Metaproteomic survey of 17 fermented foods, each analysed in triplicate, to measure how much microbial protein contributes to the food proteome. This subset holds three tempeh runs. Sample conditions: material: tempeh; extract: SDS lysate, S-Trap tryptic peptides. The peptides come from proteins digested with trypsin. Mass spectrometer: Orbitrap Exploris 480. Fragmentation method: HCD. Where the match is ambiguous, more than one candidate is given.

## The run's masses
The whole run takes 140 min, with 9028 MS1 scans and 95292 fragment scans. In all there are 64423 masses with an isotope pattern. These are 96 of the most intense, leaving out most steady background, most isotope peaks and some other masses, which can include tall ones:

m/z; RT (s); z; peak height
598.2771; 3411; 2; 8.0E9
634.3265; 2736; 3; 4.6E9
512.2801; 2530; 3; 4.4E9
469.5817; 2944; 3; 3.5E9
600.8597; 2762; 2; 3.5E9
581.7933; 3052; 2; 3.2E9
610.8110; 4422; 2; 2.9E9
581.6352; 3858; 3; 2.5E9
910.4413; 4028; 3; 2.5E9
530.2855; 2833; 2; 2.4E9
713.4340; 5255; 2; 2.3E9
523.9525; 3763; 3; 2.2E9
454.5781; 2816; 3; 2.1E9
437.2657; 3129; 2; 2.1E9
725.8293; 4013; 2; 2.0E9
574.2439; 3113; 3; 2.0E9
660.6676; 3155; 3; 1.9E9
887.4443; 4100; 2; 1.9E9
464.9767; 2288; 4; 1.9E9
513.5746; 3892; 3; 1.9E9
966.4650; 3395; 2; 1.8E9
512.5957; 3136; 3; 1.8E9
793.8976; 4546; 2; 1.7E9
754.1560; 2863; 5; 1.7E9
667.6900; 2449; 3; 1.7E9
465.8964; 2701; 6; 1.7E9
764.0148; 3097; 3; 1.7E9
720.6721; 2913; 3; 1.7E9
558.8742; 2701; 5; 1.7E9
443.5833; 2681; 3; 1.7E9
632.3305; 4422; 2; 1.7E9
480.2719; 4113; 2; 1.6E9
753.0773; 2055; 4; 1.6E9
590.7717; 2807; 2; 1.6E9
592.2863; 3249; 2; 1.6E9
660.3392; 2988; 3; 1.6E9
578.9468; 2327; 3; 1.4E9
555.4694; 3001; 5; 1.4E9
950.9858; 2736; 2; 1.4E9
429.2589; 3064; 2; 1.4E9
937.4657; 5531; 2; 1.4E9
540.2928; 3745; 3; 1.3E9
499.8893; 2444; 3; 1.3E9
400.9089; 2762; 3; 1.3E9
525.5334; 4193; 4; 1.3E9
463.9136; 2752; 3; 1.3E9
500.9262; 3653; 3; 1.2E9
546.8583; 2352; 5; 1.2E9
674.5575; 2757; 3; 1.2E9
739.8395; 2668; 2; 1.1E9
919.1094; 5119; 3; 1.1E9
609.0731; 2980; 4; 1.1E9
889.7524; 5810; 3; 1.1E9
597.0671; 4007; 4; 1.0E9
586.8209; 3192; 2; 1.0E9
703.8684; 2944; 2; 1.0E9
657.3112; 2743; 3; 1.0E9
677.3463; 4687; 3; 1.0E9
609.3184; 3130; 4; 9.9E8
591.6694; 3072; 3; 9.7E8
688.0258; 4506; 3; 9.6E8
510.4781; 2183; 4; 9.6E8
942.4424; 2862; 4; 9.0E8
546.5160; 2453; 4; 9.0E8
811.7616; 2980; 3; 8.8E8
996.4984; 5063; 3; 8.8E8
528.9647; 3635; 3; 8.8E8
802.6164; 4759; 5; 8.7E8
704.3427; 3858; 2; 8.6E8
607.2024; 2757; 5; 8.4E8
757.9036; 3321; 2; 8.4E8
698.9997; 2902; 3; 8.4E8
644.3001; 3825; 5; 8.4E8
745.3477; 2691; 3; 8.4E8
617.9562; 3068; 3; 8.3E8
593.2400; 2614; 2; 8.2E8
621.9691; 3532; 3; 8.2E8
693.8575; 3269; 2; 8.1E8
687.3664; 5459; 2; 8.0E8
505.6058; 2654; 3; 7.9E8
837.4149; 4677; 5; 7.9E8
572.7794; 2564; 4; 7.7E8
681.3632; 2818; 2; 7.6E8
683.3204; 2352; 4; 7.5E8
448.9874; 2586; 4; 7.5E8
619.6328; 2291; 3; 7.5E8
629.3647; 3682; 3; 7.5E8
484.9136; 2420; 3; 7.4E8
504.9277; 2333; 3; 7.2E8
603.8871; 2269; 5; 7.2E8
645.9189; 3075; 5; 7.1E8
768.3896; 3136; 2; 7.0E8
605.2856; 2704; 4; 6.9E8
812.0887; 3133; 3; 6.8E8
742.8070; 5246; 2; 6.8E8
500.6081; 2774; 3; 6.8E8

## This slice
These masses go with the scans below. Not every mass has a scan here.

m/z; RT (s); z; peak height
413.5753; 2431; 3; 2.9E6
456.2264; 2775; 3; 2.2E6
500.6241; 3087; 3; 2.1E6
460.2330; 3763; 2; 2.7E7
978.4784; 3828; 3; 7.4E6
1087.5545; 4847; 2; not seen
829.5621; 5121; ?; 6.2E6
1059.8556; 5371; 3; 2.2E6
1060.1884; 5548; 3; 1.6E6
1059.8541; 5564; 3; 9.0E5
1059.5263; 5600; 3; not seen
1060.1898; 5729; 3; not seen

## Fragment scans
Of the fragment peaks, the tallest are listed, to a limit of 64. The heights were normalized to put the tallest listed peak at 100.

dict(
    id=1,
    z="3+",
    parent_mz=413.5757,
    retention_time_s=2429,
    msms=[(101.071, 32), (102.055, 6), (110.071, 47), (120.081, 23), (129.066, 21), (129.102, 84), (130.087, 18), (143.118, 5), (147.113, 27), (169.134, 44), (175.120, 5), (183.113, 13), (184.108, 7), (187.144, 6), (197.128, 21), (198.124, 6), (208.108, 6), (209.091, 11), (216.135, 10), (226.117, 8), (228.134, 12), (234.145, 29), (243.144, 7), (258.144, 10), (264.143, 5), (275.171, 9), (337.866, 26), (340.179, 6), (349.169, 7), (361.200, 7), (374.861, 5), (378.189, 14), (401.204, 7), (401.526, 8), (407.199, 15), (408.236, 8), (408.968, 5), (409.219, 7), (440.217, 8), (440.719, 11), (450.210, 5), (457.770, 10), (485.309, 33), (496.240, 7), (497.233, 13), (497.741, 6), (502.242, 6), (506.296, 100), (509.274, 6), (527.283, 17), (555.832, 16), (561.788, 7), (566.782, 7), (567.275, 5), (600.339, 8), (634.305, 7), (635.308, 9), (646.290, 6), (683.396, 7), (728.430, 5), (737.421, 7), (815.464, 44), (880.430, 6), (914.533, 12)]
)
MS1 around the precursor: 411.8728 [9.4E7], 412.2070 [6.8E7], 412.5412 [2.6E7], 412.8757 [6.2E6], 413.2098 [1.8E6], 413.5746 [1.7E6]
Peak labels:
y1 +K 147.11
y2 +Q 275.17
y4 +PI 485.31
y5 +D 600.34
y6 +K 728.43
y7 +S 815.46
y7²⁺ 408.24
y8 +V 914.53
y8²⁺ 457.77
y9²⁺ +P 506.30
y9³⁺ 337.87
y10²⁺ +V 555.83
b2 +GA 129.07
b3 +V 228.13
y1-H2O 129.10
y1-NH3 130.09
y2-NH3 258.14
a2 101.07
int(PVSKD) 527.28
Ranked matches:
1. GAVPVSKDPIQK | near certain

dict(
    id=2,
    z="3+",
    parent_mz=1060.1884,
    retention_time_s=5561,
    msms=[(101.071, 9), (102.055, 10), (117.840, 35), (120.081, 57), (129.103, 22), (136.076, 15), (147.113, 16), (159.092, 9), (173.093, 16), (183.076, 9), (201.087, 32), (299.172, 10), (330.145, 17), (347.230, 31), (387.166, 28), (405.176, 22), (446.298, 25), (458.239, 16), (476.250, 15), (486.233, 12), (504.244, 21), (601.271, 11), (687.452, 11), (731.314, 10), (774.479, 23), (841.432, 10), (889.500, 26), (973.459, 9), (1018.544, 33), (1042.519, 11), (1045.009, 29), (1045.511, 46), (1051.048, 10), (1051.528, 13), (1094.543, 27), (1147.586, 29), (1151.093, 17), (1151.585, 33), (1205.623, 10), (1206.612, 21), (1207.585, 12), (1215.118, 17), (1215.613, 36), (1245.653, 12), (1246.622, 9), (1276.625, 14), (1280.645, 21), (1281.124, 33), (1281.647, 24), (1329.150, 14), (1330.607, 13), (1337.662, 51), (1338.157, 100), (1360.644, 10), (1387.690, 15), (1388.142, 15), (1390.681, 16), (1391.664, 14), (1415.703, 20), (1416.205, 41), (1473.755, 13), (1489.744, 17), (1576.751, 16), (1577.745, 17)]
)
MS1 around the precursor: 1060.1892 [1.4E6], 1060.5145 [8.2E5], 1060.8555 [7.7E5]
Peak labels:
y1 +K 147.11
y3 +TV 347.23
y4 +V 446.30
y7 +GAI 687.45
y8 +S 774.48
y9 +D 889.50
y10 +E 1018.54
y11 +E 1147.59
y12 +E 1276.63
y13 +N 1390.68
y15 +GE 1576.75
y19²⁺ 1045.01
y20²⁺ +V 1094.54
y21²⁺ +I 1151.09
y22²⁺ +Q 1215.12
y23²⁺ +M 1280.65
y24²⁺ +N 1337.66
y26²⁺ +GV 1415.70
b2 +EA 201.09
b4 +FG 405.18
b5 +V 504.24
b11 1245.65
b12 +N[Deamidated] 1360.64
b13 +L 1473.76
y1-H2O 129.10
y22-NH3²⁺ 1206.61
y24-NH3²⁺ 1329.15
b2-H2O 183.08
b3-H2O 330.15
b4-H2O 387.17
b5-H2O 486.23
b6-NH3 601.27
b7-H2O 731.31
b9-NH3 973.46
a1 102.06
a2 173.09
a5 476.25
int(LQG) 299.17
imm(Q) 101.07
imm(F) 120.08
y19²⁺+i 1045.51
y21²⁺+i 1151.59
y22²⁺+i 1215.61
y24²⁺+i 1338.16
y26²⁺+i 1416.21
y15+i 1577.75
Ranked matches:
1. EAFGVNMQIVRN[Deamidated]LQGENEEEDSGAIVTVK via the M+1 peak | toss-up
2. EAFGVNMQ[Deamidated]IVRNLQGEN[Deamidated]EEEDSGAIVTVK | long shot
3. EAFGVNMQ[Deamidated]IVRNLQ[Deamidated]GENEEEDSGAIVTVK | long shot

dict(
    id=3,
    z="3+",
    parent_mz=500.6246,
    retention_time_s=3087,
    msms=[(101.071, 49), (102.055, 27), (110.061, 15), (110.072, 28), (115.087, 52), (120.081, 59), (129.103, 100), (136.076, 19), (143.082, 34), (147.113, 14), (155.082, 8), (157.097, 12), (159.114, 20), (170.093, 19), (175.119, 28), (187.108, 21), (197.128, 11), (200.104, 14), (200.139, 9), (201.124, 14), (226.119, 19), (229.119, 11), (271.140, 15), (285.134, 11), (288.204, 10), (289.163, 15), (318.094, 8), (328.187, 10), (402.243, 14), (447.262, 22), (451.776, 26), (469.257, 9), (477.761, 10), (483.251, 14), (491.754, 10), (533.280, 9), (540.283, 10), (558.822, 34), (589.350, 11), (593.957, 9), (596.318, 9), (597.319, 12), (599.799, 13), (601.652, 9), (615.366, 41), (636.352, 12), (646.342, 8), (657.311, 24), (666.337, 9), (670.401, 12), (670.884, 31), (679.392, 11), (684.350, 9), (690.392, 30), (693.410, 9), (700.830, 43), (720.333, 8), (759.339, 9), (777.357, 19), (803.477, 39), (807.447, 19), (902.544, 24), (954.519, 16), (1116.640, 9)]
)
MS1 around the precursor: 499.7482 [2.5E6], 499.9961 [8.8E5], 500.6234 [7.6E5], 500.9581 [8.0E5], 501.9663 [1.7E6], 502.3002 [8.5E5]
Peak labels:
y1 +R 175.12
y6 690.39
y7 +L 803.48
y7²⁺ 402.24
y8 +V 902.54
y8²⁺ 451.78
y10 +DV 1116.64
y10²⁺ 558.82
y11²⁺ +L 615.37
y12²⁺ +Q 679.39
b2 +AA 143.08
b3 +Q 271.14
y12-NH3²⁺ 670.88
a2 115.09
int(LDV) 328.19
imm(Q) 101.07
Ranked matches:
1. AAQLDVVLTNKTAR | near certain

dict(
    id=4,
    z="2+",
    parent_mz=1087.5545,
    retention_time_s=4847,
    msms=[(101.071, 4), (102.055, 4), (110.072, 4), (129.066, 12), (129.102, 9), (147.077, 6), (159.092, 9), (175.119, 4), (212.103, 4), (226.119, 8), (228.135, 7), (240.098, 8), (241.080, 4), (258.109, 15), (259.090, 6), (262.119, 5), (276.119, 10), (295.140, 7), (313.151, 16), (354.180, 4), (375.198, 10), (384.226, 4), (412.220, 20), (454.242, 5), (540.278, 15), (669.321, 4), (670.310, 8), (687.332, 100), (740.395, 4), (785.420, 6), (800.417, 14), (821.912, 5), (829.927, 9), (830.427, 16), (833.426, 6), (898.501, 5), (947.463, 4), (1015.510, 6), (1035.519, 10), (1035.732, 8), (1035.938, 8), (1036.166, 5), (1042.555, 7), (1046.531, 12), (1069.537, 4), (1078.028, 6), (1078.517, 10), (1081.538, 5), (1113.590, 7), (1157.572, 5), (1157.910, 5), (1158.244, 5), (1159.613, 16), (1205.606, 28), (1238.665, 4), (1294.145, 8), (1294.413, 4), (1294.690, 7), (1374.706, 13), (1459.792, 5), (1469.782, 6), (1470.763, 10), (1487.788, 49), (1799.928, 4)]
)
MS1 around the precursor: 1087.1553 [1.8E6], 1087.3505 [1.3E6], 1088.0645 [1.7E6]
Peak labels:
y2 +QE 276.12
y6 687.33
y7 +I 800.42
y9 +SQ 1015.51
b2 +NF 262.12
b3 +L 375.20
b8 833.43
b9 +N 947.46
b10 +V 1046.53
b11 +I 1159.61
b13 +SQ 1374.71
b14 +I 1487.79
b17 +PSQ 1799.93
y2-H2O 258.11
y2-NH3 259.09
y6-H2O 669.32
y6-NH3 670.31
b14-H2O 1469.78
b14-NH3 1470.76
a14 1459.79
int(AG) 129.07
int(QV) 228.14
int(PSQ-H2O) 295.14
int(PSQ) 313.15
int(PSQV) 412.22
int(PSQVQ) 540.28
imm(Q) 101.07
imm(E) 102.06
Ranked matches:
1. NFLAGSKDNVISQIPSQVQE | near certain

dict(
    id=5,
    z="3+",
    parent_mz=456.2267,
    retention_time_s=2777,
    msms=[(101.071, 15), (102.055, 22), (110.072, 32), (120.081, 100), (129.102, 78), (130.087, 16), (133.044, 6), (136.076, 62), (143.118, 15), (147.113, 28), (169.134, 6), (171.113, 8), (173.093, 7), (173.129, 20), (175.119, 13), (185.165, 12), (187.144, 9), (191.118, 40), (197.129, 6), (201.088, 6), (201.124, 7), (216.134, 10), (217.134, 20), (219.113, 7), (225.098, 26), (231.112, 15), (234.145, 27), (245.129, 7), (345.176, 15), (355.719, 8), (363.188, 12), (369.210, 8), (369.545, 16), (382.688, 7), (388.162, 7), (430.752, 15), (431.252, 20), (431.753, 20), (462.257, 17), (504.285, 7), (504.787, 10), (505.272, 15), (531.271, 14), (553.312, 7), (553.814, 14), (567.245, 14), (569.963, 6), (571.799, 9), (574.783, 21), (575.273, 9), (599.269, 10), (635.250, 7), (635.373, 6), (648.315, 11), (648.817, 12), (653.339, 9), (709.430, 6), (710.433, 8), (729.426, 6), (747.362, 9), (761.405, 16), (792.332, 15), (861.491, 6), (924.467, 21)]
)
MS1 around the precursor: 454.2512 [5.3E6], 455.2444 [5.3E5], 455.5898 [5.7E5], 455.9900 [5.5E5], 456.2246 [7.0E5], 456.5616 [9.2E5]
Peak labels:
y1 +K 147.11
y2 +S 234.15
y3 +E 363.19
y4 +V 462.26
y7 +GEI 761.41
y8 +Y 924.47
y9²⁺ +H 531.27
y10²⁺ +S 574.78
y11²⁺ +F 648.32
b2 +AF 219.11
b7 792.33
y1-H2O 129.10
y1-NH3 130.09
y2-H2O 216.13
y3-H2O 345.18
y3-H2O²⁺ 173.09
a2 191.12
int(SH) 225.10
int(SHY) 388.16
imm(E) 102.06
imm(H) 110.07
imm(F) 120.08
imm(Y) 136.08
y11²⁺+i 648.82
Ranked matches:
1. AFSHYGEIVESK | near certain

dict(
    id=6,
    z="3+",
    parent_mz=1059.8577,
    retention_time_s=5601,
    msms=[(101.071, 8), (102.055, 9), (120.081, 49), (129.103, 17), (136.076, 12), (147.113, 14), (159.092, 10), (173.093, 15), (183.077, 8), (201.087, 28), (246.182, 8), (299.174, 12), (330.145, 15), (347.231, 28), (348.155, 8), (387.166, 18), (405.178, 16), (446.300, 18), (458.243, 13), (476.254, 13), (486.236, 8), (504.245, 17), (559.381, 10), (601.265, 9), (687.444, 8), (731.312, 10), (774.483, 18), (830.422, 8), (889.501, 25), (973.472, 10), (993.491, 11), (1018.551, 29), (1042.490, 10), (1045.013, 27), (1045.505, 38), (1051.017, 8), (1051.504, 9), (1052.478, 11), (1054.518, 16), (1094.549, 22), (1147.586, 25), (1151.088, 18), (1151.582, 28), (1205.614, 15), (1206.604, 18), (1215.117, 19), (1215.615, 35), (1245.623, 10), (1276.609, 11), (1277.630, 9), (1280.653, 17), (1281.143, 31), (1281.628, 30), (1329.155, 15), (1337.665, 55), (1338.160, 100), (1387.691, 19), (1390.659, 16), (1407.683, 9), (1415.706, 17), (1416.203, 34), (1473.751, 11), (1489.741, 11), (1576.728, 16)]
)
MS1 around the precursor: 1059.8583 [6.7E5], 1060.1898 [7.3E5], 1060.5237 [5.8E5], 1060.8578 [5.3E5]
Peak labels:
y1 +K 147.11
y2 +V 246.18
y3 +T 347.23
y4 +V 446.30
y5 +I 559.38
y7 +GA 687.44
y8 +S 774.48
y9 +D 889.50
y10 +E 1018.55
y11 +E 1147.59
y12 +E 1276.61
y13 +N 1390.66
y15 +GE 1576.73
y19²⁺ 1045.01
y20²⁺ +V 1094.55
y21²⁺ +I 1151.09
y22²⁺ +Q 1215.12
y23²⁺ +M 1280.65
y24²⁺ +N 1337.67
y26²⁺ +GV 1415.71
b2 +EA 201.09
b3 +F 348.16
b4 +G 405.18
b5 +V 504.25
b11 1245.62
b13 +N[Deamidated]L 1473.75
y1-H2O 129.10
y22-NH3²⁺ 1206.60
y24-NH3²⁺ 1329.16
b2-H2O 183.08
b3-H2O 330.15
b4-H2O 387.17
b5-H2O 486.24
b6-NH3 601.27
b7-H2O 731.31
a1 102.06
a2 173.09
a5 476.25
int(LQG) 299.17
imm(Q) 101.07
imm(F) 120.08
y21²⁺+i 1151.58
y22²⁺+i 1215.62
y23²⁺+i 1281.14
y24²⁺+i 1338.16
y26²⁺+i 1416.20
Ranked matches:
1. EAFGVNMQIVRN[Deamidated]LQGENEEEDSGAIVTVK | very likely

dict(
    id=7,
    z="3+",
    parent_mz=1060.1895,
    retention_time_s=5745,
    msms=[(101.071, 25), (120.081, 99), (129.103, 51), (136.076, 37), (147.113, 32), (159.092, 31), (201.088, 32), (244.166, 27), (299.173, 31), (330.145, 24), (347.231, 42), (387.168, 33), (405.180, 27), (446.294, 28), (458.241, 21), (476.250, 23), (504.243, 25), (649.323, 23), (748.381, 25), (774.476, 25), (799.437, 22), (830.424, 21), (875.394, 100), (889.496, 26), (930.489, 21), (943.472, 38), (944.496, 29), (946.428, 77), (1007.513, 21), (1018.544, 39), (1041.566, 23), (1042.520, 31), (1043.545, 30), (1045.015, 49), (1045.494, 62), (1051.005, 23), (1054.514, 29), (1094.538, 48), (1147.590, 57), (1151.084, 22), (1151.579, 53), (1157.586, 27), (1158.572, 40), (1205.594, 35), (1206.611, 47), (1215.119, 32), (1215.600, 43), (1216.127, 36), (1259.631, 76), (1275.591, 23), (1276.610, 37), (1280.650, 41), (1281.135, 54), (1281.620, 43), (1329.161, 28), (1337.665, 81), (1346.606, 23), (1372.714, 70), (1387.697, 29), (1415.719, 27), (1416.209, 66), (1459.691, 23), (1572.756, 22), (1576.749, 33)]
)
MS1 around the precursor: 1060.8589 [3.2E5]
Peak labels:
y1 +K 147.11
y3 +TV 347.23
y4 +V 446.29
y8 774.48
y9 +D 889.50
y10 +E 1018.54
y11 +E 1147.59
y12 +E 1276.61
y15 +GEN 1576.75
y19²⁺ 1045.02
y20²⁺ +V 1094.54
y21²⁺ +I 1151.08
y22²⁺ +Q 1215.12
y23²⁺ +M 1280.65
y24²⁺ +N 1337.67
y26²⁺ +GV 1415.72
b2 +EA 201.09
b4 +FG 405.18
b5 +V 504.24
y1-H2O 129.10
y22-NH3²⁺ 1206.61
y24-NH3²⁺ 1329.16
b3-H2O 330.15
b4-H2O 387.17
a5 476.25
imm(Q) 101.07
imm(F) 120.08
y21²⁺+i 1151.58
y26²⁺+i 1416.21
Ranked matches:
1. EAFGVNMQIVRNLQ[Deamidated]GENEEEDSGAIVTVK via the M+1 peak | very likely

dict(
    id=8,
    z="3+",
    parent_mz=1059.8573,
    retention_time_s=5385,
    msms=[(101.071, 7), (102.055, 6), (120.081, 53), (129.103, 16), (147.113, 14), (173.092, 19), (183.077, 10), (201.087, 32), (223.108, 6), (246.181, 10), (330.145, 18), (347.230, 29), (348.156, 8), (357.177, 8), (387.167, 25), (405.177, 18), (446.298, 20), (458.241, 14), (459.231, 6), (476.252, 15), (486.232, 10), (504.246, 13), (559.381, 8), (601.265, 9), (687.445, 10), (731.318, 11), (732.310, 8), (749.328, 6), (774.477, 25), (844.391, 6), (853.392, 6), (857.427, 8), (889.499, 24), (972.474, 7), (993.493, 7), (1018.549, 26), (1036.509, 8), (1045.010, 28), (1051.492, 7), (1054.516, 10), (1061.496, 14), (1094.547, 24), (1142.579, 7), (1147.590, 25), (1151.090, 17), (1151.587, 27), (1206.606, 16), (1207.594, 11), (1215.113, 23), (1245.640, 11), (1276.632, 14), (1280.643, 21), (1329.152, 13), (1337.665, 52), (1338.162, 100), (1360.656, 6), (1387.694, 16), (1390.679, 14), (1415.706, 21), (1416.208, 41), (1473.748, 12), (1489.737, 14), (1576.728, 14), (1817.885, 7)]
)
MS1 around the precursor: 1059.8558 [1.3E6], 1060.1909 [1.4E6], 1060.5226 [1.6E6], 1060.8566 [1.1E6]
Same precursor as scan 6, but 4 min earlier. Recurring here: that scan's y15, y19²⁺, y20²⁺, y21²⁺, y22²⁺, y23²⁺, y24²⁺ and y26²⁺.
Peak labels:
y1 +K 147.11
y2 +V 246.18
y3 +T 347.23
y4 +V 446.30
y5 +I 559.38
y7 +GA 687.45
y8 +S 774.48
y9 +D 889.50
y10 +E 1018.55
y11 +E 1147.59
y12 +E 1276.63
y13 +N 1390.68
y15 +GE 1576.73
y17 +LQ 1817.89
y19²⁺ +RN[Deamidated] 1045.01
y20²⁺ +V 1094.55
y21²⁺ +I 1151.09
y22²⁺ +Q 1215.11
y23²⁺ +M 1280.64
y24²⁺ +N 1337.67
y26²⁺ +GV 1415.71
b2 +EA 201.09
b3 +F 348.16
b4 +G 405.18
b5 +V 504.25
b7 +NM 749.33
b11 1245.64
b12 +N[Deamidated] 1360.66
b13 +L 1473.75
y1-H2O 129.10
y16-NH3²⁺ 844.39
y19-NH3²⁺ 1036.51
y21-NH3²⁺ 1142.58
y22-NH3²⁺ 1206.61
y24-NH3²⁺ 1329.15
b2-H2O 183.08
b3-H2O 330.15
b4-H2O 387.17
b5-H2O 486.23
b6-NH3 601.27
b7-H2O 731.32
b7-NH3 732.31
b9-H2O 972.47
a1 102.06
a2 173.09
a5 476.25
int(N[Deamidated]LQ) 357.18
imm(Q) 101.07
imm(F) 120.08
y21²⁺+i 1151.59
y24²⁺+i 1338.16
y26²⁺+i 1416.21
Ranked matches:
1. EAFGVNMQIVRN[Deamidated]LQGENEEEDSGAIVTVK | very likely

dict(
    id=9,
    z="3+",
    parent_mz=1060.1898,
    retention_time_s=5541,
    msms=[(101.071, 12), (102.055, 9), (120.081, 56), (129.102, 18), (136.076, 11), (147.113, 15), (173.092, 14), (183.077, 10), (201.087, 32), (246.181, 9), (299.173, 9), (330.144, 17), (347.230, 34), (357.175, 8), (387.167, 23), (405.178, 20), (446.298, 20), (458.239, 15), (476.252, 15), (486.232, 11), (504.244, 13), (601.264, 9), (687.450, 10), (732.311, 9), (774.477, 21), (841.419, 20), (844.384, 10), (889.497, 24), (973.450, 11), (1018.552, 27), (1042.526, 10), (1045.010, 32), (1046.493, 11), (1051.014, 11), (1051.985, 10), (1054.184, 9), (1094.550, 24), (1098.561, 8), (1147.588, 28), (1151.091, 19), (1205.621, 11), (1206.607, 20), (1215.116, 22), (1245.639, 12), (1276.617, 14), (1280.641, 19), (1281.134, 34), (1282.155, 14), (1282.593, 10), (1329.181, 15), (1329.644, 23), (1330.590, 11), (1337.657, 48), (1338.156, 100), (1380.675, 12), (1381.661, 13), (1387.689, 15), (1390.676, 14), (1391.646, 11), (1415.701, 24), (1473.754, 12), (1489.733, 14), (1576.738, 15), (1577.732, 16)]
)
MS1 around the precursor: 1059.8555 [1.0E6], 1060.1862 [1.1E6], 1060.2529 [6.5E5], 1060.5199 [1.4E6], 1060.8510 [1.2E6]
Peak labels:
y1 +K 147.11
y2 +V 246.18
y3 +T 347.23
y4 +V 446.30
y7 +GAI 687.45
y8 +S 774.48
y9 +D 889.50
y10 +E 1018.55
y11 +E 1147.59
y12 +E 1276.62
y13 +N[Deamidated] 1391.65
y15 +GE 1577.73
y19²⁺ 1045.01
y20²⁺ +V 1094.55
y21²⁺ +I 1151.09
y22²⁺ +Q 1215.12
y23²⁺ +M 1280.64
y24²⁺ +N 1337.66
y26²⁺ +GV 1415.70
b2 +EA 201.09
b4 +FG 405.18
b5 +V 504.24
b11 1245.64
y1-H2O 129.10
y16-H2O²⁺ 844.38
y22-NH3²⁺ 1206.61
b2-H2O 183.08
b3-H2O 330.14
b4-H2O 387.17
b5-H2O 486.23
b6-NH3 601.26
b7-NH3 732.31
b9-NH3 973.45
a1 102.06
a2 173.09
a5 476.25
precursor-NH3³⁺ 1054.18
int(LQG) 299.17
imm(Q) 101.07
imm(F) 120.08
y23²⁺+i 1281.13
y24²⁺+i 1338.16
Ranked matches:
1. EAFGVNMQIVRNLQGEN[Deamidated]EEEDSGAIVTVK via the M+1 peak | long shot
2. EAFGVN[Deamidated]MQIVRNLQGEN[Deamidated]EEEDSGAIVTVK | long shot
3. EAFGVN[Deamidated]MQIVRNLQ[Deamidated]GENEEEDSGAIVTVK | long shot
4. EAFGVN[Deamidated]MQIVRN[Deamidated]LQGENEEEDSGAIVTVK | long shot

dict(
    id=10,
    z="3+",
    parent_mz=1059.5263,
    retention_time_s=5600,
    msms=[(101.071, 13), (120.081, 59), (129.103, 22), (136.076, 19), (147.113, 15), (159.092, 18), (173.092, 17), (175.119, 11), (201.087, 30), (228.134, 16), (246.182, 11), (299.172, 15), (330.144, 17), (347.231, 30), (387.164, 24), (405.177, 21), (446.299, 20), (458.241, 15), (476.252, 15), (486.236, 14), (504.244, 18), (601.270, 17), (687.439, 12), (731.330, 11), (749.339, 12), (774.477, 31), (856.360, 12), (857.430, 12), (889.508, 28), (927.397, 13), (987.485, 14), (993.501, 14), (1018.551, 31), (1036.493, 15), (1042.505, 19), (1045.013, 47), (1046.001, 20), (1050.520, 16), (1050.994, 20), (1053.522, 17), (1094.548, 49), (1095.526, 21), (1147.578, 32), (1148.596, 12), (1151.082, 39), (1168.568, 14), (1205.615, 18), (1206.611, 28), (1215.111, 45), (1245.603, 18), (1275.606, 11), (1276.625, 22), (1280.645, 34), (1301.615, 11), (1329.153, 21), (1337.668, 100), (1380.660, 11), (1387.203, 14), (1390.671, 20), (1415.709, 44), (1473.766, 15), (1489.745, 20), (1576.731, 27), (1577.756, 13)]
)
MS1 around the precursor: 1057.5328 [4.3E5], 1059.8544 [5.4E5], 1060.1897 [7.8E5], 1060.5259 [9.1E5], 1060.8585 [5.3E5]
Compared with scan 8, the neutral mass is about 0.99 Da lighter. Recurring here: scan 8's y7, y8, y9, y10, y11, y12, y13 and y15.
Peak labels:
y1 +K 147.11
y2 +V 246.18
y3 +T 347.23
y4 +V 446.30
y7 +GAI 687.44
y8 +S 774.48
y9 +D 889.51
y10 +E 1018.55
y11 +E 1147.58
y12 +E 1276.63
y13 +N 1390.67
y15 +GE 1576.73
b2 +EA 201.09
b4 +FG 405.18
b5 +V 504.24
b7 +NM 749.34
y1-H2O 129.10
y22-H2O²⁺ 1205.62
b3-H2O 330.14
b4-H2O 387.16
b5-H2O 486.24
b6-NH3 601.27
b7-H2O 731.33
a2 173.09
a5 476.25
precursor-H2O³⁺ 1053.52
int(LQG) 299.17
imm(Q) 101.07
imm(F) 120.08
Ranked matches:
1. EAFGVNMQIVRNLQGENEEEDSGAIVTVK | near certain

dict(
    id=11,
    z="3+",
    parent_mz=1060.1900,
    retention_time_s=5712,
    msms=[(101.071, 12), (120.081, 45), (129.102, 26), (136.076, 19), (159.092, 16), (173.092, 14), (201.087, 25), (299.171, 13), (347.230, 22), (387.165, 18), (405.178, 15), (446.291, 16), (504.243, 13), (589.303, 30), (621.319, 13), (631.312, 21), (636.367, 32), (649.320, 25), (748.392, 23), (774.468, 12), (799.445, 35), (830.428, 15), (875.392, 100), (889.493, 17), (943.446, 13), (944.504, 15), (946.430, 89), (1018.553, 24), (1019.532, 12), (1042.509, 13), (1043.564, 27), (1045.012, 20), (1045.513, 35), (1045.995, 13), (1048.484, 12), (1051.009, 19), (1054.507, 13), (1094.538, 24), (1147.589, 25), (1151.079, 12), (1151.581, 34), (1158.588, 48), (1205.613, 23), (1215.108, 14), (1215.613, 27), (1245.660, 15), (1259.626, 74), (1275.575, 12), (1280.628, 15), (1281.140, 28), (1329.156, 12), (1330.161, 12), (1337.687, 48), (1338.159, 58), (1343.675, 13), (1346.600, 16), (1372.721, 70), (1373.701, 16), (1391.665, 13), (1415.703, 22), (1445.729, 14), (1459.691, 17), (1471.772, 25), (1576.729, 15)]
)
Peak labels:
y3 +TVK 347.23
y4 +V 446.29
y8 774.47
y9 +D 889.49
y10 +E 1018.55
y11 +E 1147.59
y15 1576.73
y19²⁺ 1045.01
y20²⁺ +V 1094.54
y21²⁺ +I 1151.08
y22²⁺ +Q 1215.11
y23²⁺ +M 1280.63
y26²⁺ +GVN 1415.70
b2 +EA 201.09
b4 +FG 405.18
b5 +V 504.24
b11 1245.66
y1-H2O 129.10
y24-NH3²⁺ 1329.16
b4-H2O 387.17
a2 173.09
int(LQG) 299.17
imm(Q) 101.07
imm(F) 120.08
y19²⁺+i 1045.51
y21²⁺+i 1151.58
y22²⁺+i 1215.61
y23²⁺+i 1281.14
Ranked matches:
1. EAFGVNMQIVRN[Deamidated]LQGENEEEDSGAIVTVK via the M+1 peak | toss-up
2. EAFGVNMQIVRNLQ[Deamidated]GENEEEDSGAIVTVK via the M+1 peak | long shot

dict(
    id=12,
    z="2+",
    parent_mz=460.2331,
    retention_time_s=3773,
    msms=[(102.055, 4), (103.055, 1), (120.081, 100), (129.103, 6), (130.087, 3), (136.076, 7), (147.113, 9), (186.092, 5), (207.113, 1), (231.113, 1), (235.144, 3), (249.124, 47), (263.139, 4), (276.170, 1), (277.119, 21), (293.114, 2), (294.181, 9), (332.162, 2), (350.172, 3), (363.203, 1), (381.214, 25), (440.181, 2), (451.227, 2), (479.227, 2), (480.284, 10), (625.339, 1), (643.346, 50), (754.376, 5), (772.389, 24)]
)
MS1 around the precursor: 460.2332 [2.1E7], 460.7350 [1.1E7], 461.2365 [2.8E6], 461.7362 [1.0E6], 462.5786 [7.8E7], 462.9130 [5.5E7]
Peak labels:
y1 +K 147.11
y2 +F 294.18
y3 +S 381.21
y4 +V 480.28
y5 +Y 643.35
y6 +E 772.39
b2 +FE 277.12
b3 +Y 440.18
y1-H2O 129.10
y1-NH3 130.09
y2-H2O 276.17
y3-H2O 363.20
y5-H2O 625.34
y6-H2O 754.38
a2 249.12
precursor-H2O²⁺ 451.23
int(YV-CO) 235.14
int(YV) 263.14
int(EY) 293.11
int(YVS-H2O) 332.16
int(YVS) 350.17
imm(E) 102.06
imm(F) 120.08
imm(Y) 136.08
Ranked matches:
1. FEYVSFK | near certain

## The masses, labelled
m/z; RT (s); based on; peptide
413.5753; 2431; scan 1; GAVPVSKDPIQK
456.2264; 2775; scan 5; AFSHYGEIVESK
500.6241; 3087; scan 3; AAQLDVVLTNKTAR
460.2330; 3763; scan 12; FEYVSFK
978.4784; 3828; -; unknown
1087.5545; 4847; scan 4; NFLAGSKDNVISQIPSQVQE
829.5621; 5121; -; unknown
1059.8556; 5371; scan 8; EAFGVNMQIVRN[Deamidated]LQGENEEEDSGAIVTVK
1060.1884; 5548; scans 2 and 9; EAFGVNMQIVRN[Deamidated]LQGENEEEDSGAIVTVK via the M+1 peak (uncertain)
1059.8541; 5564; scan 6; EAFGVNMQIVRN[Deamidated]LQGENEEEDSGAIVTVK
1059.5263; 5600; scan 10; EAFGVNMQIVRNLQGENEEEDSGAIVTVK
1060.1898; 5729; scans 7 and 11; EAFGVNMQIVRNLQ[Deamidated]GENEEEDSGAIVTVK via the M+1 peak